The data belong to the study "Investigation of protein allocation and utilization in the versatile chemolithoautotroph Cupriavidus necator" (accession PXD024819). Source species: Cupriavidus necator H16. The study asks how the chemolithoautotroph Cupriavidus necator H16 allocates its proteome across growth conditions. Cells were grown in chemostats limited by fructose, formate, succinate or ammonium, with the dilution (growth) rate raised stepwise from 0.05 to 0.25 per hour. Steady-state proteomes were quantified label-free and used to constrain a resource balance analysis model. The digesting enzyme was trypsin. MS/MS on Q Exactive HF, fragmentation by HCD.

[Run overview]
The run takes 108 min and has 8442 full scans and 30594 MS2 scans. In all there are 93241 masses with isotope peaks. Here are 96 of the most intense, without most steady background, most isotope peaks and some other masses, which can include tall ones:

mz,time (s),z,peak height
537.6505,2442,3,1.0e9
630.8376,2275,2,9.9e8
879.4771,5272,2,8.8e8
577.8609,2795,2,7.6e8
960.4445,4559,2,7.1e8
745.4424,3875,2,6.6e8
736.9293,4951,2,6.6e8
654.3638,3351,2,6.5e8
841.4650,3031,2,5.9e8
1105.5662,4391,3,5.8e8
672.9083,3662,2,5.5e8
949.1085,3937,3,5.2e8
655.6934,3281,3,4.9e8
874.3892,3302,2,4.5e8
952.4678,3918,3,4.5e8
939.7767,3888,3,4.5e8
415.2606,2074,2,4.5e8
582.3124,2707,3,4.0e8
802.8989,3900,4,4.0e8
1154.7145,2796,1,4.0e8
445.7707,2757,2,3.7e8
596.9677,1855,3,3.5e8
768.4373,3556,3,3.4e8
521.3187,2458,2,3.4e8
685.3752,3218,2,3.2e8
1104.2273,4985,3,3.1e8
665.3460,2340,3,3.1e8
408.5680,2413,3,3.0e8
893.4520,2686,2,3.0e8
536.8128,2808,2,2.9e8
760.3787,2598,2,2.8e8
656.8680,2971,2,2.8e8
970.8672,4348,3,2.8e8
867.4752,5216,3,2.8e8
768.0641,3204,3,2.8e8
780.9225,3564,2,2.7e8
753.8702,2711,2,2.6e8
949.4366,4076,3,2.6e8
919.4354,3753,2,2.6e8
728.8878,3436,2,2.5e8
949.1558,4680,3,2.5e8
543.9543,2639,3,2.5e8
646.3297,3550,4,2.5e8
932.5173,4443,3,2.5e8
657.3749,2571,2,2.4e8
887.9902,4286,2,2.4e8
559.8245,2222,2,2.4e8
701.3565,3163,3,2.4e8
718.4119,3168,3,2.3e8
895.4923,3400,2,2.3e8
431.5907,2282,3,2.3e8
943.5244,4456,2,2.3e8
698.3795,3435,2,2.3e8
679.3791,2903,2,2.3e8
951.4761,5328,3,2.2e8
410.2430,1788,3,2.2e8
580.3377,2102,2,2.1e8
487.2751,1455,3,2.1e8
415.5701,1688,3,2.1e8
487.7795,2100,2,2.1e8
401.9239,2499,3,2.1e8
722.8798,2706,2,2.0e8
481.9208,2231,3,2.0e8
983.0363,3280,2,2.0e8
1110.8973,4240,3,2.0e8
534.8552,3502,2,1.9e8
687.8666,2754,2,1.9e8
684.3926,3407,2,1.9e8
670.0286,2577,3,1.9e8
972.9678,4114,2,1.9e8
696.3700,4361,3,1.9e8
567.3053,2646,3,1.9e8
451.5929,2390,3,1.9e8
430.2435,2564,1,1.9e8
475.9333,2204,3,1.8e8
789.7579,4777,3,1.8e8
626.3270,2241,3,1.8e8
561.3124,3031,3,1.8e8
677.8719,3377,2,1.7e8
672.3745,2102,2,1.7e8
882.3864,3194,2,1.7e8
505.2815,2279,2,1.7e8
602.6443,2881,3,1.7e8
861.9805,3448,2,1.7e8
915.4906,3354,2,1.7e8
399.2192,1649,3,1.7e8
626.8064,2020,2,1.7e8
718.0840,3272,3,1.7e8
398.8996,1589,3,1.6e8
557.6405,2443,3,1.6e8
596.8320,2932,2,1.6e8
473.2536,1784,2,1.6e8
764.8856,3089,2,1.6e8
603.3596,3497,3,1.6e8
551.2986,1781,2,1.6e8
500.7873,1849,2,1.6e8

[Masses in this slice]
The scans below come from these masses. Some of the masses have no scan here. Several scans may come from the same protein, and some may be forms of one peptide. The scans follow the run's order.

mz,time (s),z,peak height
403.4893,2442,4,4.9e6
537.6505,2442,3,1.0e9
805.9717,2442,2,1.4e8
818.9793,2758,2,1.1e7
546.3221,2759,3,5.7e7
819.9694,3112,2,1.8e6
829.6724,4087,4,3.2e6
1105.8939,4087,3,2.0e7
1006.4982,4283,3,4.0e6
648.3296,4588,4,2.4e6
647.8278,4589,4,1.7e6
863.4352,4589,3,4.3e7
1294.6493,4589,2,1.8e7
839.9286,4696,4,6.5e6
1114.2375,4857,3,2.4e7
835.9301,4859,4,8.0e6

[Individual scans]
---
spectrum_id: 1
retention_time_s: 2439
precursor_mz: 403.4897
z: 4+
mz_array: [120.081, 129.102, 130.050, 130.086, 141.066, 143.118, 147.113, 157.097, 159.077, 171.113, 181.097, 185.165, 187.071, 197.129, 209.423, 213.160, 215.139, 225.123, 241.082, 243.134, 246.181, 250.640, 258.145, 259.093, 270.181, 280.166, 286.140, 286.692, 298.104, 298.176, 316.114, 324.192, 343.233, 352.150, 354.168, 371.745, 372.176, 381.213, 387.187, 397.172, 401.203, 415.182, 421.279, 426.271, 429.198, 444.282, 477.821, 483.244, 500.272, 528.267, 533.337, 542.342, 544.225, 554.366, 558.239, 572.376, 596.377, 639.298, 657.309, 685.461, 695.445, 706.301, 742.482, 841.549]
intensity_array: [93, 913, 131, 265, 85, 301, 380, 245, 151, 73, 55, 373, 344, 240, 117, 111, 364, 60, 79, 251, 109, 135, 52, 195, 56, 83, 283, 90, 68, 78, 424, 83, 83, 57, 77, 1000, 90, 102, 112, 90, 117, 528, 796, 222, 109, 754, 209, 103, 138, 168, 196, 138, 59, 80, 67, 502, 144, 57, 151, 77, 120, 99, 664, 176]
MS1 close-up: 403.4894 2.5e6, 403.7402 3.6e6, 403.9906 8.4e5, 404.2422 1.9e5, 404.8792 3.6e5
Matched peaks: [(371.75, "y7 2+"), (129.10, "a2"), (421.28, "y8 2+"), (444.28, "y4"), (742.48, "y7"), (415.18, "b4"), (572.38, "y5"), (316.11, "internal-GEE"), (147.11, "y1"), (185.17, "internal-IV-CO"), (215.14, "internal-EI-CO"), (187.07, "internal-GE"), (143.12, "internal-GI-CO"), (286.14, "b3"), (130.09, "y1-NH3"), (243.13, "internal-EI"), (157.10, "b2"), (426.27, "y4-H2O"), (477.82, "y9 2+"), (533.34, "y10-H2O 2+"), (259.09, "internal-EE"), (841.55, "y8"), (528.27, "b5"), (159.08, "internal-GE-CO"), (657.31, "b6"), (500.27, "a5"), (542.34, "y10 2+"), (387.19, "a4"), (213.16, "internal-IV"), (429.20, "internal-GEEI"), (246.18, "y2"), (372.18, "internal-EEI"), (286.69, "y5 2+"), (397.17, "b4-H2O"), (280.17, "internal-PTV-H2O"), (343.23, "y6 2+"), (554.37, "y5-H2O"), (241.08, "internal-EE-H2O"), (298.18, "internal-PTV"), (685.46, "y6"), (354.17, "internal-EEI-H2O"), (171.11, "internal-GI"), (298.10, "internal-GEE-H2O"), (225.12, "internal-EI-H2O"), (639.30, "b6-H2O"), (270.18, "internal-IVG"), (258.15, "a3")]
Putative peptide: VGEEIEIVGIKPTVK
Match confidence: 99%

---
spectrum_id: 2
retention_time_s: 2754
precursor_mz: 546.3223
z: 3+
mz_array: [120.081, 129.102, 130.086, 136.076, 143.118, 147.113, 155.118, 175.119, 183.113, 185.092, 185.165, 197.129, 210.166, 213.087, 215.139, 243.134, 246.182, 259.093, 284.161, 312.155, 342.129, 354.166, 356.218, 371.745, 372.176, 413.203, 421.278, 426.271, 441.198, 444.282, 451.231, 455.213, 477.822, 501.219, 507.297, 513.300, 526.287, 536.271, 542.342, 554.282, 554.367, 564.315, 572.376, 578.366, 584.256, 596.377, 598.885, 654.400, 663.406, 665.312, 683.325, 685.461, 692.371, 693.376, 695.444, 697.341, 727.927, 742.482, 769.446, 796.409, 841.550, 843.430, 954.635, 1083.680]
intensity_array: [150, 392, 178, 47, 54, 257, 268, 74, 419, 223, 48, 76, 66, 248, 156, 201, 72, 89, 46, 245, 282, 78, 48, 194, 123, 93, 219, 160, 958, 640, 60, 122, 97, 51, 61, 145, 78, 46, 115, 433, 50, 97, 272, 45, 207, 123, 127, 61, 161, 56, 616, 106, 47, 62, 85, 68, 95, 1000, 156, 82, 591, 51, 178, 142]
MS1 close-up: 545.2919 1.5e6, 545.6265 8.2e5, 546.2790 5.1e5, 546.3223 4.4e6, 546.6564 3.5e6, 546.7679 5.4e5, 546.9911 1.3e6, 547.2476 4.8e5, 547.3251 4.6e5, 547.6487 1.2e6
Against scan 1, the neutral mass is about 26.02 Da heavier. Shared peaks include scan 1's y5, y6, y7, y7 2+, y8, y8 2+, y9 2+ and y10 2+. Moved by the same mass: that scan's b2 to 183.11, b3 to 312.16, b4 to 441.20, b5 to 554.28, b6 to 683.33.
Matched peaks: [(742.48, "y7"), (441.20, "b4"), (444.28, "y4"), (683.33, "b6"), (841.55, "y8"), (554.28, "b5"), (183.11, "b2"), (129.10, "y1-H2O"), (572.38, "y5"), (155.12, "a2"), (147.11, "y1"), (312.16, "b3"), (421.28, "y8 2+"), (243.13, "internal-EI"), (371.75, "y7 2+"), (130.09, "y1-NH3"), (954.64, "y9"), (663.41, "y12 2+"), (426.27, "y4-H2O"), (215.14, "internal-EI-CO"), (1083.68, "y10"), (598.89, "y11 2+"), (372.18, "internal-EEI"), (542.34, "y10 2+"), (685.46, "y6"), (477.82, "y9 2+"), (727.93, "y13 2+"), (413.20, "a4"), (259.09, "internal-EE"), (796.41, "b7"), (354.17, "internal-EEI-H2O"), (526.29, "a5"), (246.18, "y2"), (654.40, "y12-H2O 2+"), (665.31, "b6-H2O"), (501.22, "internal-EEIE"), (554.37, "y5-H2O"), (356.22, "internal-IEI"), (284.16, "a3"), (536.27, "b5-H2O")]
Putative peptide: [Delta:H(2)C(2)]-VGEEIEIVGIKPTVK
Match confidence: 85%
Next best: none of these (15%)

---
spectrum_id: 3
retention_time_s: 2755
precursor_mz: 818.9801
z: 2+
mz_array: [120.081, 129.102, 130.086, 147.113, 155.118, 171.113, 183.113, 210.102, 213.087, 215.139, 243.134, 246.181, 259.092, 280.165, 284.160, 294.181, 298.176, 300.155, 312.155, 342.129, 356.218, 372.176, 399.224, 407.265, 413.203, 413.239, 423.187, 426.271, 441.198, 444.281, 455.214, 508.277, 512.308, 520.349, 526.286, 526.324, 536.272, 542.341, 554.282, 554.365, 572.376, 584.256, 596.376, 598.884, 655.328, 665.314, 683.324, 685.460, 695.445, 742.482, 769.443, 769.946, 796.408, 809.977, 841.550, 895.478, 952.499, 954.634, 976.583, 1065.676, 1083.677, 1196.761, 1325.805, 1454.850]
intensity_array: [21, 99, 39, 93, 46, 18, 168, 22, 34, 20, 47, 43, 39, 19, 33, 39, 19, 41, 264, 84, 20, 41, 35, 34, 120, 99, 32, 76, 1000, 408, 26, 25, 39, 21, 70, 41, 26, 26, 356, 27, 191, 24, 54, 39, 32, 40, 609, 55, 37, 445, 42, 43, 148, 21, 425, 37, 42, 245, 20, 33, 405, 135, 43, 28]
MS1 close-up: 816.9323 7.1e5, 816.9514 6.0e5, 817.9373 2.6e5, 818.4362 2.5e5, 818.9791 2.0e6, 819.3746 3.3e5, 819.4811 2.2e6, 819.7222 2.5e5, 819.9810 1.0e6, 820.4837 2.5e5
The same neutral mass as scan 2, in a different charge state and at about the same time. Shared peaks include that scan's y5, y6, y7, y8, y9, y10, y10 2+ and y11 2+.
Matched peaks: [(441.20, "b4"), (683.32, "b6"), (742.48, "y7"), (841.55, "y8"), (444.28, "y4"), (1083.68, "y10"), (554.28, "b5"), (312.16, "b3"), (954.63, "y9"), (572.38, "y5"), (183.11, "b2"), (796.41, "b7"), (1196.76, "y11"), (413.20, "a4"), (129.10, "y1-H2O"), (147.11, "y1"), (426.27, "y4-H2O"), (526.29, "a5"), (685.46, "y6"), (243.13, "internal-EI"), (155.12, "a2"), (246.18, "y2"), (1325.81, "y12"), (952.50, "b9"), (372.18, "internal-EEI"), (665.31, "b6-H2O"), (598.88, "y11 2+"), (130.09, "y1-NH3"), (259.09, "internal-EE"), (895.48, "b8"), (399.22, "internal-EIVG"), (284.16, "a3"), (655.33, "a6"), (423.19, "b4-H2O"), (1454.85, "y13"), (554.37, "y5-H2O"), (536.27, "b5-H2O"), (542.34, "y10 2+"), (809.98, "p-H2O 2+"), (215.14, "internal-EI-CO"), (356.22, "internal-IEI"), (298.18, "internal-PTV"), (280.17, "internal-PTV-H2O"), (171.11, "internal-GI")]
Putative peptide: [Delta:H(2)C(2)]-VGEEIEIVGIKPTVK
Match confidence: 80%
Next best: none of these (20%)

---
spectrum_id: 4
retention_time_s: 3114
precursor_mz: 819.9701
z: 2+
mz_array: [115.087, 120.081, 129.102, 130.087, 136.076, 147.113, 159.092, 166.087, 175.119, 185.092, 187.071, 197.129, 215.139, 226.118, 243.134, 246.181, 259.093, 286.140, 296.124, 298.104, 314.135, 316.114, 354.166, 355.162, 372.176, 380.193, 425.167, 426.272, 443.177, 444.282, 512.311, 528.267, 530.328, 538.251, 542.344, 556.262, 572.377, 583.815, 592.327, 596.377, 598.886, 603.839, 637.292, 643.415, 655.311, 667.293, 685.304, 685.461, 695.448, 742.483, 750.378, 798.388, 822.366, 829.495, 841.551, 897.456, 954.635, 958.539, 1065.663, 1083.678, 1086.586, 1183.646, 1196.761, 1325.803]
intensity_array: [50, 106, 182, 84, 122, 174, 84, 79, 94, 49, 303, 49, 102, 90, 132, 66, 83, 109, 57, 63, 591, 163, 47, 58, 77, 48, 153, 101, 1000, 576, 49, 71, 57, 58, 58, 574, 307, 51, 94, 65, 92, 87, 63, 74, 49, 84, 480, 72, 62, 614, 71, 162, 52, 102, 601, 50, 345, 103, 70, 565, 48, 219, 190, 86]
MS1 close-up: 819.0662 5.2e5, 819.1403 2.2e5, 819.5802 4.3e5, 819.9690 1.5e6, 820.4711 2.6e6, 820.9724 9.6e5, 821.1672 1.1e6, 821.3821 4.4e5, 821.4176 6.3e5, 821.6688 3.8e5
Relative to scan 1, the neutral mass is about 28.00 Da heavier. Recurring here: scan 1's y1, y2, y4, y5, y6, y7, y8 and y10 2+. Moved by the same mass: scan 1's b2 to 185.09, b3 to 314.14, b4 to 443.18, b5 to 556.26, b6 to 685.30.
Matched peaks: [(443.18, "b4"), (742.48, "y7"), (841.55, "y8"), (314.14, "b3"), (444.28, "y4"), (556.26, "b5"), (1083.68, "y10"), (685.30, "b6"), (954.64, "y9"), (572.38, "y5"), (187.07, "internal-GE"), (1196.76, "y11"), (129.10, "y1-H2O"), (147.11, "y1"), (316.11, "internal-GEE"), (798.39, "b7"), (425.17, "b4-H2O"), (243.13, "internal-EI"), (286.14, "a3"), (215.14, "internal-EI-CO"), (426.27, "y4-H2O"), (598.89, "y11 2+"), (1325.80, "y12"), (130.09, "y1-NH3"), (667.29, "b6-H2O"), (259.09, "internal-EE"), (372.18, "internal-EEI"), (685.46, "y6"), (528.27, "a5"), (1065.66, "y10-H2O"), (246.18, "y2"), (298.10, "internal-GEE-H2O"), (538.25, "b5-H2O"), (542.34, "y10 2+"), (296.12, "b3-H2O"), (897.46, "b8"), (185.09, "b2"), (354.17, "internal-EEI-H2O")]
Putative peptide: [Formyl]-VGEEIEIVGIKPTVK
Match confidence: 85%
Next best: none of these (15%)

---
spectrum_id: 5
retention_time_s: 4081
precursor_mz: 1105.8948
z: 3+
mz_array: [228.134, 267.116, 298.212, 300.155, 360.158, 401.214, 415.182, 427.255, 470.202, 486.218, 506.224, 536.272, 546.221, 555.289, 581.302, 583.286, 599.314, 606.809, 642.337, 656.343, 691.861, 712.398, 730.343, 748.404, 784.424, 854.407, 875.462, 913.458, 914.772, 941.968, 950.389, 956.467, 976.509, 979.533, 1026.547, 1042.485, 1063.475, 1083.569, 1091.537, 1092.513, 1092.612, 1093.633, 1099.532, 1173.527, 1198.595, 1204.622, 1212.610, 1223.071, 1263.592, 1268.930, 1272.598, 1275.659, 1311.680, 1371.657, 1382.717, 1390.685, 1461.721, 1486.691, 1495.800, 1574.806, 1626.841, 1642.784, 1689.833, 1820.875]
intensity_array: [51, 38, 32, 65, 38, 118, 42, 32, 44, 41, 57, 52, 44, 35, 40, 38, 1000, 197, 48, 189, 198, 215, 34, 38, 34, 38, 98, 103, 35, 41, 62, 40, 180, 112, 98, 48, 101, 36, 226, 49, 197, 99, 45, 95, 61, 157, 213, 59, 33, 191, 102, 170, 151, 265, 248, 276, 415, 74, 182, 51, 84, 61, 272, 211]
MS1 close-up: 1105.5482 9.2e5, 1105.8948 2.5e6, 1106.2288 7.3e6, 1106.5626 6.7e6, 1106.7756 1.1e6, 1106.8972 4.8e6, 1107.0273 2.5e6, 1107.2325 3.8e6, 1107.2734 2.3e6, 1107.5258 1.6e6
Matched peaks: [(1461.72, "y13"), (1390.69, "y12"), (1689.83, "y15"), (1382.72, "b14"), (1091.54, "y9"), (712.40, "y6"), (1212.61, "b12"), (1820.88, "y16"), (691.86, "b14 2+"), (606.81, "b12 2+"), (656.34, "b13 2+"), (1495.80, "b15"), (976.51, "y8"), (1275.66, "y11"), (1204.62, "y10"), (1311.68, "b13"), (401.21, "y3"), (913.46, "b9"), (875.46, "y7"), (1026.55, "b10"), (1626.84, "b16"), (300.16, "internal-LEG"), (1574.81, "y14"), (415.18, "internal-LEGD"), (360.16, "internal-IMN[Deamidated]"), (748.40, "b15 2+"), (1083.57, "b11"), (784.42, "b8"), (298.21, "b3"), (427.26, "b4")]
Putative peptide: LALEGDKGELGEVAIMN[Deamidated]LADALDTYIPTPER
Match confidence: 98%

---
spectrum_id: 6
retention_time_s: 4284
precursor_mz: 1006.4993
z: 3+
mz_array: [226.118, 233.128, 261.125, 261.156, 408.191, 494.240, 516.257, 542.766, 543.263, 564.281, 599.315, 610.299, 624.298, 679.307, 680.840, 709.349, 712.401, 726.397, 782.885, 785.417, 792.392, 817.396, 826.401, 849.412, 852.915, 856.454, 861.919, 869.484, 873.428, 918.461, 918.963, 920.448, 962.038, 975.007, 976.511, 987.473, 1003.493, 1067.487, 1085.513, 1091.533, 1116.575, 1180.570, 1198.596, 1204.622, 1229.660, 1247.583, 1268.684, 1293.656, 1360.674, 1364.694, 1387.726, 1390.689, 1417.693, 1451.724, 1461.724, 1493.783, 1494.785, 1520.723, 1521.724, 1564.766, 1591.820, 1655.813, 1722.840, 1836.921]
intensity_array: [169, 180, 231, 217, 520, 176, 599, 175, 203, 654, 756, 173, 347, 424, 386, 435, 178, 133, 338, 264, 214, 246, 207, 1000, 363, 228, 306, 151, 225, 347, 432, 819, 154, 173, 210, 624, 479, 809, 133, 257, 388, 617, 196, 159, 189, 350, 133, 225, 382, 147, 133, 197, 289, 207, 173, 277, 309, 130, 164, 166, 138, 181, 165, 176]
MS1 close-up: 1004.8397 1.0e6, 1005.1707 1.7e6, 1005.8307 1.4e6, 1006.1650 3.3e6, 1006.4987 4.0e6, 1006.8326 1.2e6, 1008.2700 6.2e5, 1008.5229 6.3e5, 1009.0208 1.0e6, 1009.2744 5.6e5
Compared with scan 5, the neutral mass is about 298.19 Da lighter. Shared peaks include scan 5's y6, y8, y9, y10, y12 and y13.
Matched peaks: [(599.32, "y5"), (1116.58, "y20 2+"), (1091.53, "y9"), (976.51, "y8"), (543.26, "b11 2+"), (1390.69, "y12"), (1198.60, "b12"), (712.40, "y6"), (1461.72, "y13"), (1204.62, "y10"), (1085.51, "b11")]
Putative peptide: EGDKGELGEVAIMNLADALDTYIPTPER
Match confidence: 90%

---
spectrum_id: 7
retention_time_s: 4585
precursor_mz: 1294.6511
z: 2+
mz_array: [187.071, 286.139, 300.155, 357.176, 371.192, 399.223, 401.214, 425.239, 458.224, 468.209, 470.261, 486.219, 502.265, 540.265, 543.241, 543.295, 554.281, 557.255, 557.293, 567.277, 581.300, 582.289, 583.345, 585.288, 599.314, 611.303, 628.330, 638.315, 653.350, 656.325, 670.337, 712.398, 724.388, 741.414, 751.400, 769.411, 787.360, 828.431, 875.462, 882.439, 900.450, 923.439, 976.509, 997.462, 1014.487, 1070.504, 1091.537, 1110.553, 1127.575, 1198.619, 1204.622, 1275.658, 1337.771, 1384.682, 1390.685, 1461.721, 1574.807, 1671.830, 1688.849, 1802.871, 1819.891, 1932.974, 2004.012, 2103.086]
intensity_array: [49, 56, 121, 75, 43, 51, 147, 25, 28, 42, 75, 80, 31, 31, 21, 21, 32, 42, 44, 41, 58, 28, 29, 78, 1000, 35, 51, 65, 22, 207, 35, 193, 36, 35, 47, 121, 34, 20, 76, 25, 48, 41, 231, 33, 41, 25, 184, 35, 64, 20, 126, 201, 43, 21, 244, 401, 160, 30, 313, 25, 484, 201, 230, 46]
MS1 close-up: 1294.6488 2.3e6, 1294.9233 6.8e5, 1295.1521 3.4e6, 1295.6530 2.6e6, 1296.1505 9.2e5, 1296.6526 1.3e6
Compared with scan 6, the neutral mass is about 429.19 Da lighter. Recurring here: that scan's y5, y6, y8, y9, y10, y12 and y13. Shifted by that mass: that scan's b11 to 656.33 (b7 here), b12 to 769.41 (b8 here).
Matched peaks: [(599.31, "y5"), (1819.89, "y16"), (1461.72, "y13"), (1688.85, "y15"), (1390.69, "y12"), (976.51, "y8"), (2004.01, "y18"), (656.33, "b7"), (1275.66, "y11"), (1932.97, "y17"), (712.40, "y6"), (1091.54, "y9"), (1574.81, "y14"), (401.21, "y3"), (1204.62, "y10"), (769.41, "b8"), (300.16, "b3"), (486.22, "b5"), (585.29, "b6"), (875.46, "y7"), (357.18, "b4"), (638.32, "b7-H2O"), (1127.58, "b11"), (581.30, "y5-H2O"), (286.14, "internal-GEV"), (399.22, "internal-LGEV"), (628.33, "a7"), (187.07, "b2"), (900.45, "b9"), (751.40, "b8-H2O"), (2103.09, "y19"), (557.29, "a6"), (371.19, "internal-LADA"), (468.21, "b5-H2O"), (567.28, "b6-H2O"), (1014.49, "b10"), (1110.55, "b11-NH3"), (741.41, "a8"), (997.46, "b10-NH3"), (502.27, "y4"), (1671.83, "y15-NH3"), (458.22, "a5"), (582.29, "y5-NH3"), (1802.87, "y16-NH3"), (882.44, "b9-H2O"), (1384.68, "b14"), (1198.62, "b12")]
Putative peptide: GELGEVAIMNLADALDTYIPTPER
Match confidence: 99%

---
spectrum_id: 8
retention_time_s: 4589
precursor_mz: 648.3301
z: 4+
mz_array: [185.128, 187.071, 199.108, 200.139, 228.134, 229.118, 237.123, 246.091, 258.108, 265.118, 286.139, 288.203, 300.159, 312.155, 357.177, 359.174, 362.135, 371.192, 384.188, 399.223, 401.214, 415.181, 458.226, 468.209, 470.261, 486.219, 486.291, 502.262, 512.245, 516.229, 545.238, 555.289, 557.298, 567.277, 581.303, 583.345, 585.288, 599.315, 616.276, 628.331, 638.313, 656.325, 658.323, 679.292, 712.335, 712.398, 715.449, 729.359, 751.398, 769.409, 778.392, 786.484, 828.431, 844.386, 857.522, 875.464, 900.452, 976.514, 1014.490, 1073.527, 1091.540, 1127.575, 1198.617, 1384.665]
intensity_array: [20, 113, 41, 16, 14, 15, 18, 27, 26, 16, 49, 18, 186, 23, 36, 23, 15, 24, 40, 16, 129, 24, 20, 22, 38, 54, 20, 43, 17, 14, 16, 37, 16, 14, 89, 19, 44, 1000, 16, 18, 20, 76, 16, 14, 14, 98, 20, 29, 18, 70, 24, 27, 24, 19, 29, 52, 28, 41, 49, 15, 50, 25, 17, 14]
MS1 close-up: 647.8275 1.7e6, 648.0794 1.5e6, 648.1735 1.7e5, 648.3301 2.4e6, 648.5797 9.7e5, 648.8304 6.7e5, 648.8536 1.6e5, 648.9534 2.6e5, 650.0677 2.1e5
Matched peaks: [(599.32, "y5"), (300.16, "b3"), (401.21, "y3"), (187.07, "b2"), (712.40, "y6"), (581.30, "y5-H2O"), (656.33, "b7"), (769.41, "b8"), (486.22, "b5"), (875.46, "y7"), (1091.54, "y9"), (286.14, "internal-GEV"), (1014.49, "b10"), (585.29, "b6"), (502.26, "y4"), (199.11, "internal-PT"), (976.51, "y8"), (384.19, "y3-NH3"), (357.18, "b4"), (900.45, "b9"), (246.09, "internal-MN"), (258.11, "internal-ADA"), (1127.58, "b11"), (371.19, "internal-LADA"), (415.18, "internal-DALD"), (359.17, "internal-IMN"), (468.21, "b5-H2O"), (638.31, "b7-H2O"), (185.13, "internal-AI"), (458.23, "a5"), (237.12, "internal-TY-CO"), (751.40, "b8-H2O"), (628.33, "a7"), (1198.62, "b12"), (399.22, "internal-LGEV"), (265.12, "internal-TY"), (200.14, "internal-NL-CO"), (229.12, "internal-EV"), (1073.53, "y9-H2O"), (228.13, "internal-NL"), (567.28, "b6-H2O")]
Putative peptide: GELGEVAIMNLADALDTYIPTPER selected as M+2
Match confidence: 99%

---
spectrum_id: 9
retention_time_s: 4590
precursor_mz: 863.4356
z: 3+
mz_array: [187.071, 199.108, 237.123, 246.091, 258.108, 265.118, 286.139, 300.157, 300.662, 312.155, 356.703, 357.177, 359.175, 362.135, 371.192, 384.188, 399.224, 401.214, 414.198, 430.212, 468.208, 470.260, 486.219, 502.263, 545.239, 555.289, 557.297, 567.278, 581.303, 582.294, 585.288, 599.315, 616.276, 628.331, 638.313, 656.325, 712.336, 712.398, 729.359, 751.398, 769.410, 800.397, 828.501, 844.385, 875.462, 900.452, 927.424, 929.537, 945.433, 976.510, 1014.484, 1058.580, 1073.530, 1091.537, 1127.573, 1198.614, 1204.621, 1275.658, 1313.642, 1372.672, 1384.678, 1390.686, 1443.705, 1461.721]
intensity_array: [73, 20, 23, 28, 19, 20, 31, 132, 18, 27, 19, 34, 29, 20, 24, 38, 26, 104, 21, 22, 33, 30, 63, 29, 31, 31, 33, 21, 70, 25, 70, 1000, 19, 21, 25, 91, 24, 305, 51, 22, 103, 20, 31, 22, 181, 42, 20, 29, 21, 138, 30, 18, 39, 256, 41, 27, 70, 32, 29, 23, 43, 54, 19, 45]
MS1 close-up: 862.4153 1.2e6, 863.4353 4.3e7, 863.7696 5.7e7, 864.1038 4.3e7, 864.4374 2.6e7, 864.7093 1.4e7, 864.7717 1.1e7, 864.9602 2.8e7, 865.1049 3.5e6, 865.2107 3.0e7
Same neutral mass as scan 7, at another charge and at about the same time. The peaks in common include that scan's y6, y7, y8, y9, y10, y11, y12 and y13.
Matched peaks: [(599.32, "y5"), (712.40, "y6"), (1091.54, "y9"), (875.46, "y7"), (976.51, "y8"), (300.16, "b3"), (401.21, "y3"), (769.41, "b8"), (656.33, "b7"), (187.07, "b2"), (1204.62, "y10"), (585.29, "b6"), (581.30, "y5-H2O"), (486.22, "b5"), (1390.69, "y12"), (1461.72, "y13"), (1384.68, "b14"), (900.45, "b9"), (1127.57, "b11"), (1073.53, "y9-H2O"), (384.19, "y3-NH3"), (357.18, "b4"), (557.30, "a6"), (468.21, "b5-H2O"), (1275.66, "y11"), (286.14, "internal-GEV"), (1014.48, "b10"), (1313.64, "b13"), (359.18, "internal-IMN"), (502.26, "y4"), (246.09, "internal-MN"), (1198.61, "b12"), (399.22, "internal-LGEV"), (638.31, "b7-H2O"), (371.19, "internal-LADA"), (237.12, "internal-TY-CO"), (1372.67, "y12-H2O"), (751.40, "b8-H2O"), (430.21, "internal-AIMN"), (567.28, "b6-H2O"), (628.33, "a7"), (414.20, "internal-NLAD"), (265.12, "internal-TY"), (199.11, "internal-PT"), (258.11, "internal-ADA"), (1443.71, "y13-H2O"), (356.70, "y6 2+")]
Putative peptide: GELGEVAIMNLADALDTYIPTPER
Match confidence: 99%

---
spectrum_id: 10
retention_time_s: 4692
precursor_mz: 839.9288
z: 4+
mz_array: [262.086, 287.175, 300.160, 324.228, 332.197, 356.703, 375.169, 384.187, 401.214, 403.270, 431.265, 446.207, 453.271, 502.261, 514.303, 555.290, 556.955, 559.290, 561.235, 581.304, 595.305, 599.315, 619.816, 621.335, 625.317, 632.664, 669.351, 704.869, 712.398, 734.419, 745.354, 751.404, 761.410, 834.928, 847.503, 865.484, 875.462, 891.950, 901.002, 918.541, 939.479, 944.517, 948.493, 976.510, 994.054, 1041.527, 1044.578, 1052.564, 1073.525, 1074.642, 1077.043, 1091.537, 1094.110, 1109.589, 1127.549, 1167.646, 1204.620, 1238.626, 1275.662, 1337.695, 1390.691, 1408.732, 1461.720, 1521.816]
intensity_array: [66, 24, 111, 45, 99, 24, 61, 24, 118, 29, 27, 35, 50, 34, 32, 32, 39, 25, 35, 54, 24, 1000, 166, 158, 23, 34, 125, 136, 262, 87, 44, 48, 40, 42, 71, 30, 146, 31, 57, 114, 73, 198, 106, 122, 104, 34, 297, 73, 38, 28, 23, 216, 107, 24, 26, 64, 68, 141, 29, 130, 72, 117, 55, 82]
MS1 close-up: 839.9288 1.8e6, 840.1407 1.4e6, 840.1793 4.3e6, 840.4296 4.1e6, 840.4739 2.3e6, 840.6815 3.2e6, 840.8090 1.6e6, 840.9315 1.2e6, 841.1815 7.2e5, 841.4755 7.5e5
Matched peaks: [(599.32, "y5"), (712.40, "y6"), (1091.54, "y9"), (619.82, "b12 2+"), (875.46, "y7"), (1238.63, "b12"), (704.87, "b14 2+"), (1337.70, "b13"), (669.35, "b13 2+"), (976.51, "y8"), (401.21, "y3"), (1408.73, "b14"), (300.16, "y5 2+"), (948.49, "b18 2+"), (1521.82, "b15"), (1052.56, "b10"), (939.48, "b9"), (1390.69, "y12"), (1204.62, "y10"), (262.09, "internal-M[Oxidation]N"), (375.17, "internal-IM[Oxidation]N"), (1461.72, "y13"), (581.30, "y5-H2O"), (453.27, "b4"), (324.23, "b3"), (834.93, "b16 2+"), (761.41, "b15 2+"), (1073.53, "y9-H2O"), (446.21, "internal-AIM[Oxidation]N"), (502.26, "y4"), (1041.53, "b20 2+"), (555.29, "b11 2+"), (891.95, "b17 2+"), (1275.66, "y11"), (384.19, "y3-NH3"), (1109.59, "b11"), (356.70, "y6 2+"), (1077.04, "b21 2+"), (625.32, "b6")]
Putative peptide: [Delta:H(2)C(2)]-LALEGDKGELGEVAIM[Oxidation]NLADALDTYIPTPER
Match confidence: 25%
Next best: none of these (75%)

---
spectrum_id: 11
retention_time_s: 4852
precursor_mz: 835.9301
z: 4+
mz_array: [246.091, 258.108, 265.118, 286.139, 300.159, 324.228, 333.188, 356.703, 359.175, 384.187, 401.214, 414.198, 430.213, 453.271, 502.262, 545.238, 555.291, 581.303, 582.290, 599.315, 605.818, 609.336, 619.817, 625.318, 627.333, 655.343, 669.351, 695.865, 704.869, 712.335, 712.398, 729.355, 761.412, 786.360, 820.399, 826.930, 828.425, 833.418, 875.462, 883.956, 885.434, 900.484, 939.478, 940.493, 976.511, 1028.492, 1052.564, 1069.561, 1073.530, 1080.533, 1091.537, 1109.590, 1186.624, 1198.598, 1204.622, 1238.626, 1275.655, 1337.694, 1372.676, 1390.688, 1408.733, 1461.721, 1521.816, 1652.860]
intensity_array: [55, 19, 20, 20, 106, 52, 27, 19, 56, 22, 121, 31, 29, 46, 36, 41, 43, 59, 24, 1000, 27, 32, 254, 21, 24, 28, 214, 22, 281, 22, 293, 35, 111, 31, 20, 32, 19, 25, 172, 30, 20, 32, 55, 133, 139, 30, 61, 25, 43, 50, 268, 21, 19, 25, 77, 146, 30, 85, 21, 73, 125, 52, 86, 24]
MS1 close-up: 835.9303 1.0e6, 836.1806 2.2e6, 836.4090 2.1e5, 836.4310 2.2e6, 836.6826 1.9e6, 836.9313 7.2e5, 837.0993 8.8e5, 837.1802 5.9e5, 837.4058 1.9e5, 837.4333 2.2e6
Matched peaks: [(599.32, "y5"), (712.40, "y6"), (704.87, "b14 2+"), (1091.54, "y9"), (619.82, "b12 2+"), (669.35, "b13 2+"), (875.46, "y7"), (1238.63, "b12"), (976.51, "y8"), (940.49, "b18 2+"), (1408.73, "b14"), (401.21, "y3"), (761.41, "b15 2+"), (300.16, "y5 2+"), (1521.82, "b15"), (1337.69, "b13"), (1204.62, "y10"), (1390.69, "y12"), (1052.56, "b10"), (581.30, "y5-H2O"), (359.18, "internal-IMN"), (939.48, "b9"), (246.09, "internal-MN"), (1461.72, "y13"), (324.23, "b3"), (453.27, "b4"), (1073.53, "y9-H2O"), (555.29, "b11 2+"), (502.26, "y4"), (826.93, "b16 2+"), (414.20, "internal-NLAD"), (883.96, "b17 2+"), (1275.66, "y11"), (430.21, "internal-AIMN"), (582.29, "y5-NH3"), (1652.86, "b16"), (384.19, "y3-NH3"), (695.87, "b14-H2O 2+"), (1109.59, "b11"), (1372.68, "y12-H2O"), (625.32, "b6"), (265.12, "internal-TY"), (286.14, "internal-GEV"), (356.70, "y6 2+"), (258.11, "internal-ADA")]
Putative peptide: [Delta:H(2)C(2)]-LALEGDKGELGEVAIMNLADALDTYIPTPER
Match confidence: 45%
Next best: none of these (55%)

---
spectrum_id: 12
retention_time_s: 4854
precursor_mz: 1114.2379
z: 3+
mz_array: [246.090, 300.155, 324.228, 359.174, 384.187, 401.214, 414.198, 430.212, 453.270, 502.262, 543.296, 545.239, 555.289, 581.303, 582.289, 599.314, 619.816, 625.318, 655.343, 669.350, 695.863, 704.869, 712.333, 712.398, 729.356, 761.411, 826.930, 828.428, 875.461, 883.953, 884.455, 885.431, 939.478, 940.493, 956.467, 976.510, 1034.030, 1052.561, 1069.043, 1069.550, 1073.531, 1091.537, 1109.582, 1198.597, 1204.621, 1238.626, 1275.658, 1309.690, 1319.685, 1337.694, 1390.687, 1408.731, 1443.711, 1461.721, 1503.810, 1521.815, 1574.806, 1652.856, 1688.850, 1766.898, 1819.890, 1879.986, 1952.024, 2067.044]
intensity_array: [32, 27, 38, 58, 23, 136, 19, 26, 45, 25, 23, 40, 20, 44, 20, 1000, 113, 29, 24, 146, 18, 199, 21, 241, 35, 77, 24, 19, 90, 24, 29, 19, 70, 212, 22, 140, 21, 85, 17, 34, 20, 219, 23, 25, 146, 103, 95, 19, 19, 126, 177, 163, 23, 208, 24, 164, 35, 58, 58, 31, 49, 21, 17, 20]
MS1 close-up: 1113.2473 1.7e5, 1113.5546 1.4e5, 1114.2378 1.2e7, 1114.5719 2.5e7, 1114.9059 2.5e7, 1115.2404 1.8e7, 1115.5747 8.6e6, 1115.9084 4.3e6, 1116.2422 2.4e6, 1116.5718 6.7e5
Matched peaks: [(599.31, "y5"), (712.40, "y6"), (1091.54, "y9"), (940.49, "b18 2+"), (1461.72, "y13"), (704.87, "b14 2+"), (1390.69, "y12"), (1521.82, "b15"), (1408.73, "b14"), (1204.62, "y10"), (669.35, "b13 2+"), (976.51, "y8"), (401.21, "y3"), (1337.69, "b13"), (619.82, "b12 2+"), (1238.63, "b12"), (1275.66, "y11"), (875.46, "y7"), (1052.56, "b10"), (761.41, "b15 2+"), (939.48, "b9"), (1652.86, "b16"), (359.17, "internal-IMN"), (1688.85, "y15"), (1819.89, "y16"), (453.27, "b4"), (581.30, "y5-H2O"), (324.23, "b3"), (1574.81, "y14"), (1069.55, "b21 2+ 13C"), (246.09, "internal-MN"), (1766.90, "b17"), (884.46, "b17 2+ 13C"), (625.32, "b6"), (300.16, "internal-LEG"), (430.21, "internal-AIMN"), (502.26, "y4"), (883.95, "b17 2+"), (826.93, "b16 2+"), (1503.81, "b15-H2O"), (1443.71, "y13-H2O"), (1109.58, "b11"), (384.19, "y3-NH3"), (1879.99, "b18"), (582.29, "y5-NH3"), (1073.53, "y9-H2O"), (414.20, "internal-NLAD"), (1309.69, "a13"), (1319.69, "b13-H2O"), (695.86, "b14-H2O 2+"), (1069.04, "b21 2+")]
Putative peptide: [Delta:H(2)C(2)]-LALEGDKGELGEVAIMNLADALDTYIPTPER
Match confidence: 45%
Next best: none of these (55%)

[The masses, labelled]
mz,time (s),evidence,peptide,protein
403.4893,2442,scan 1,VGEEIEIVGIKPTVK,tuf1
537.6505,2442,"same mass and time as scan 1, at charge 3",VGEEIEIVGIKPTVK,tuf1
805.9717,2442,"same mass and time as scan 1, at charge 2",VGEEIEIVGIKPTVK,tuf1
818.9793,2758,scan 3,[Delta:H(2)C(2)]-VGEEIEIVGIKPTVK (uncertain),"tuf1, if the peptide is right"
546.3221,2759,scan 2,[Delta:H(2)C(2)]-VGEEIEIVGIKPTVK,tuf1
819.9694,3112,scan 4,[Formyl]-VGEEIEIVGIKPTVK,tuf1
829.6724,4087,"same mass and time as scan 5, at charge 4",LALEGDKGELGEVAIMN[Deamidated]LADALDTYIPTPER,tuf1
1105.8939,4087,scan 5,LALEGDKGELGEVAIMN[Deamidated]LADALDTYIPTPER,tuf1
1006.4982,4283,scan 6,EGDKGELGEVAIMNLADALDTYIPTPER,tuf1
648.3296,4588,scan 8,GELGEVAIMNLADALDTYIPTPER selected as M+2,tuf1
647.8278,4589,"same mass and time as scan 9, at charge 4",GELGEVAIMNLADALDTYIPTPER,tuf1
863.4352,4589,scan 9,GELGEVAIMNLADALDTYIPTPER,tuf1
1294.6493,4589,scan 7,GELGEVAIMNLADALDTYIPTPER,tuf1
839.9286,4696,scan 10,[Delta:H(2)C(2)]-LALEGDKGELGEVAIM[Oxidation]NLADALDTYIPTPER (only a guess),"tuf1, if the peptide is right"
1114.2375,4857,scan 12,[Delta:H(2)C(2)]-LALEGDKGELGEVAIMNLADALDTYIPTPER (only a guess),"tuf1, if the peptide is right"
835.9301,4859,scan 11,[Delta:H(2)C(2)]-LALEGDKGELGEVAIMNLADALDTYIPTPER (only a guess),"tuf1, if the peptide is right"

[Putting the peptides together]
- Scans 1, 2, 4, 5, 6, 7, 8 and 9: 4 peptides of Elongation factor Tu (tuf1, Q0K5Z9). These scans cover residues 177-207 and 241-255 of its 396 residues. Scans 3, 10, 11 and 12 may belong here too.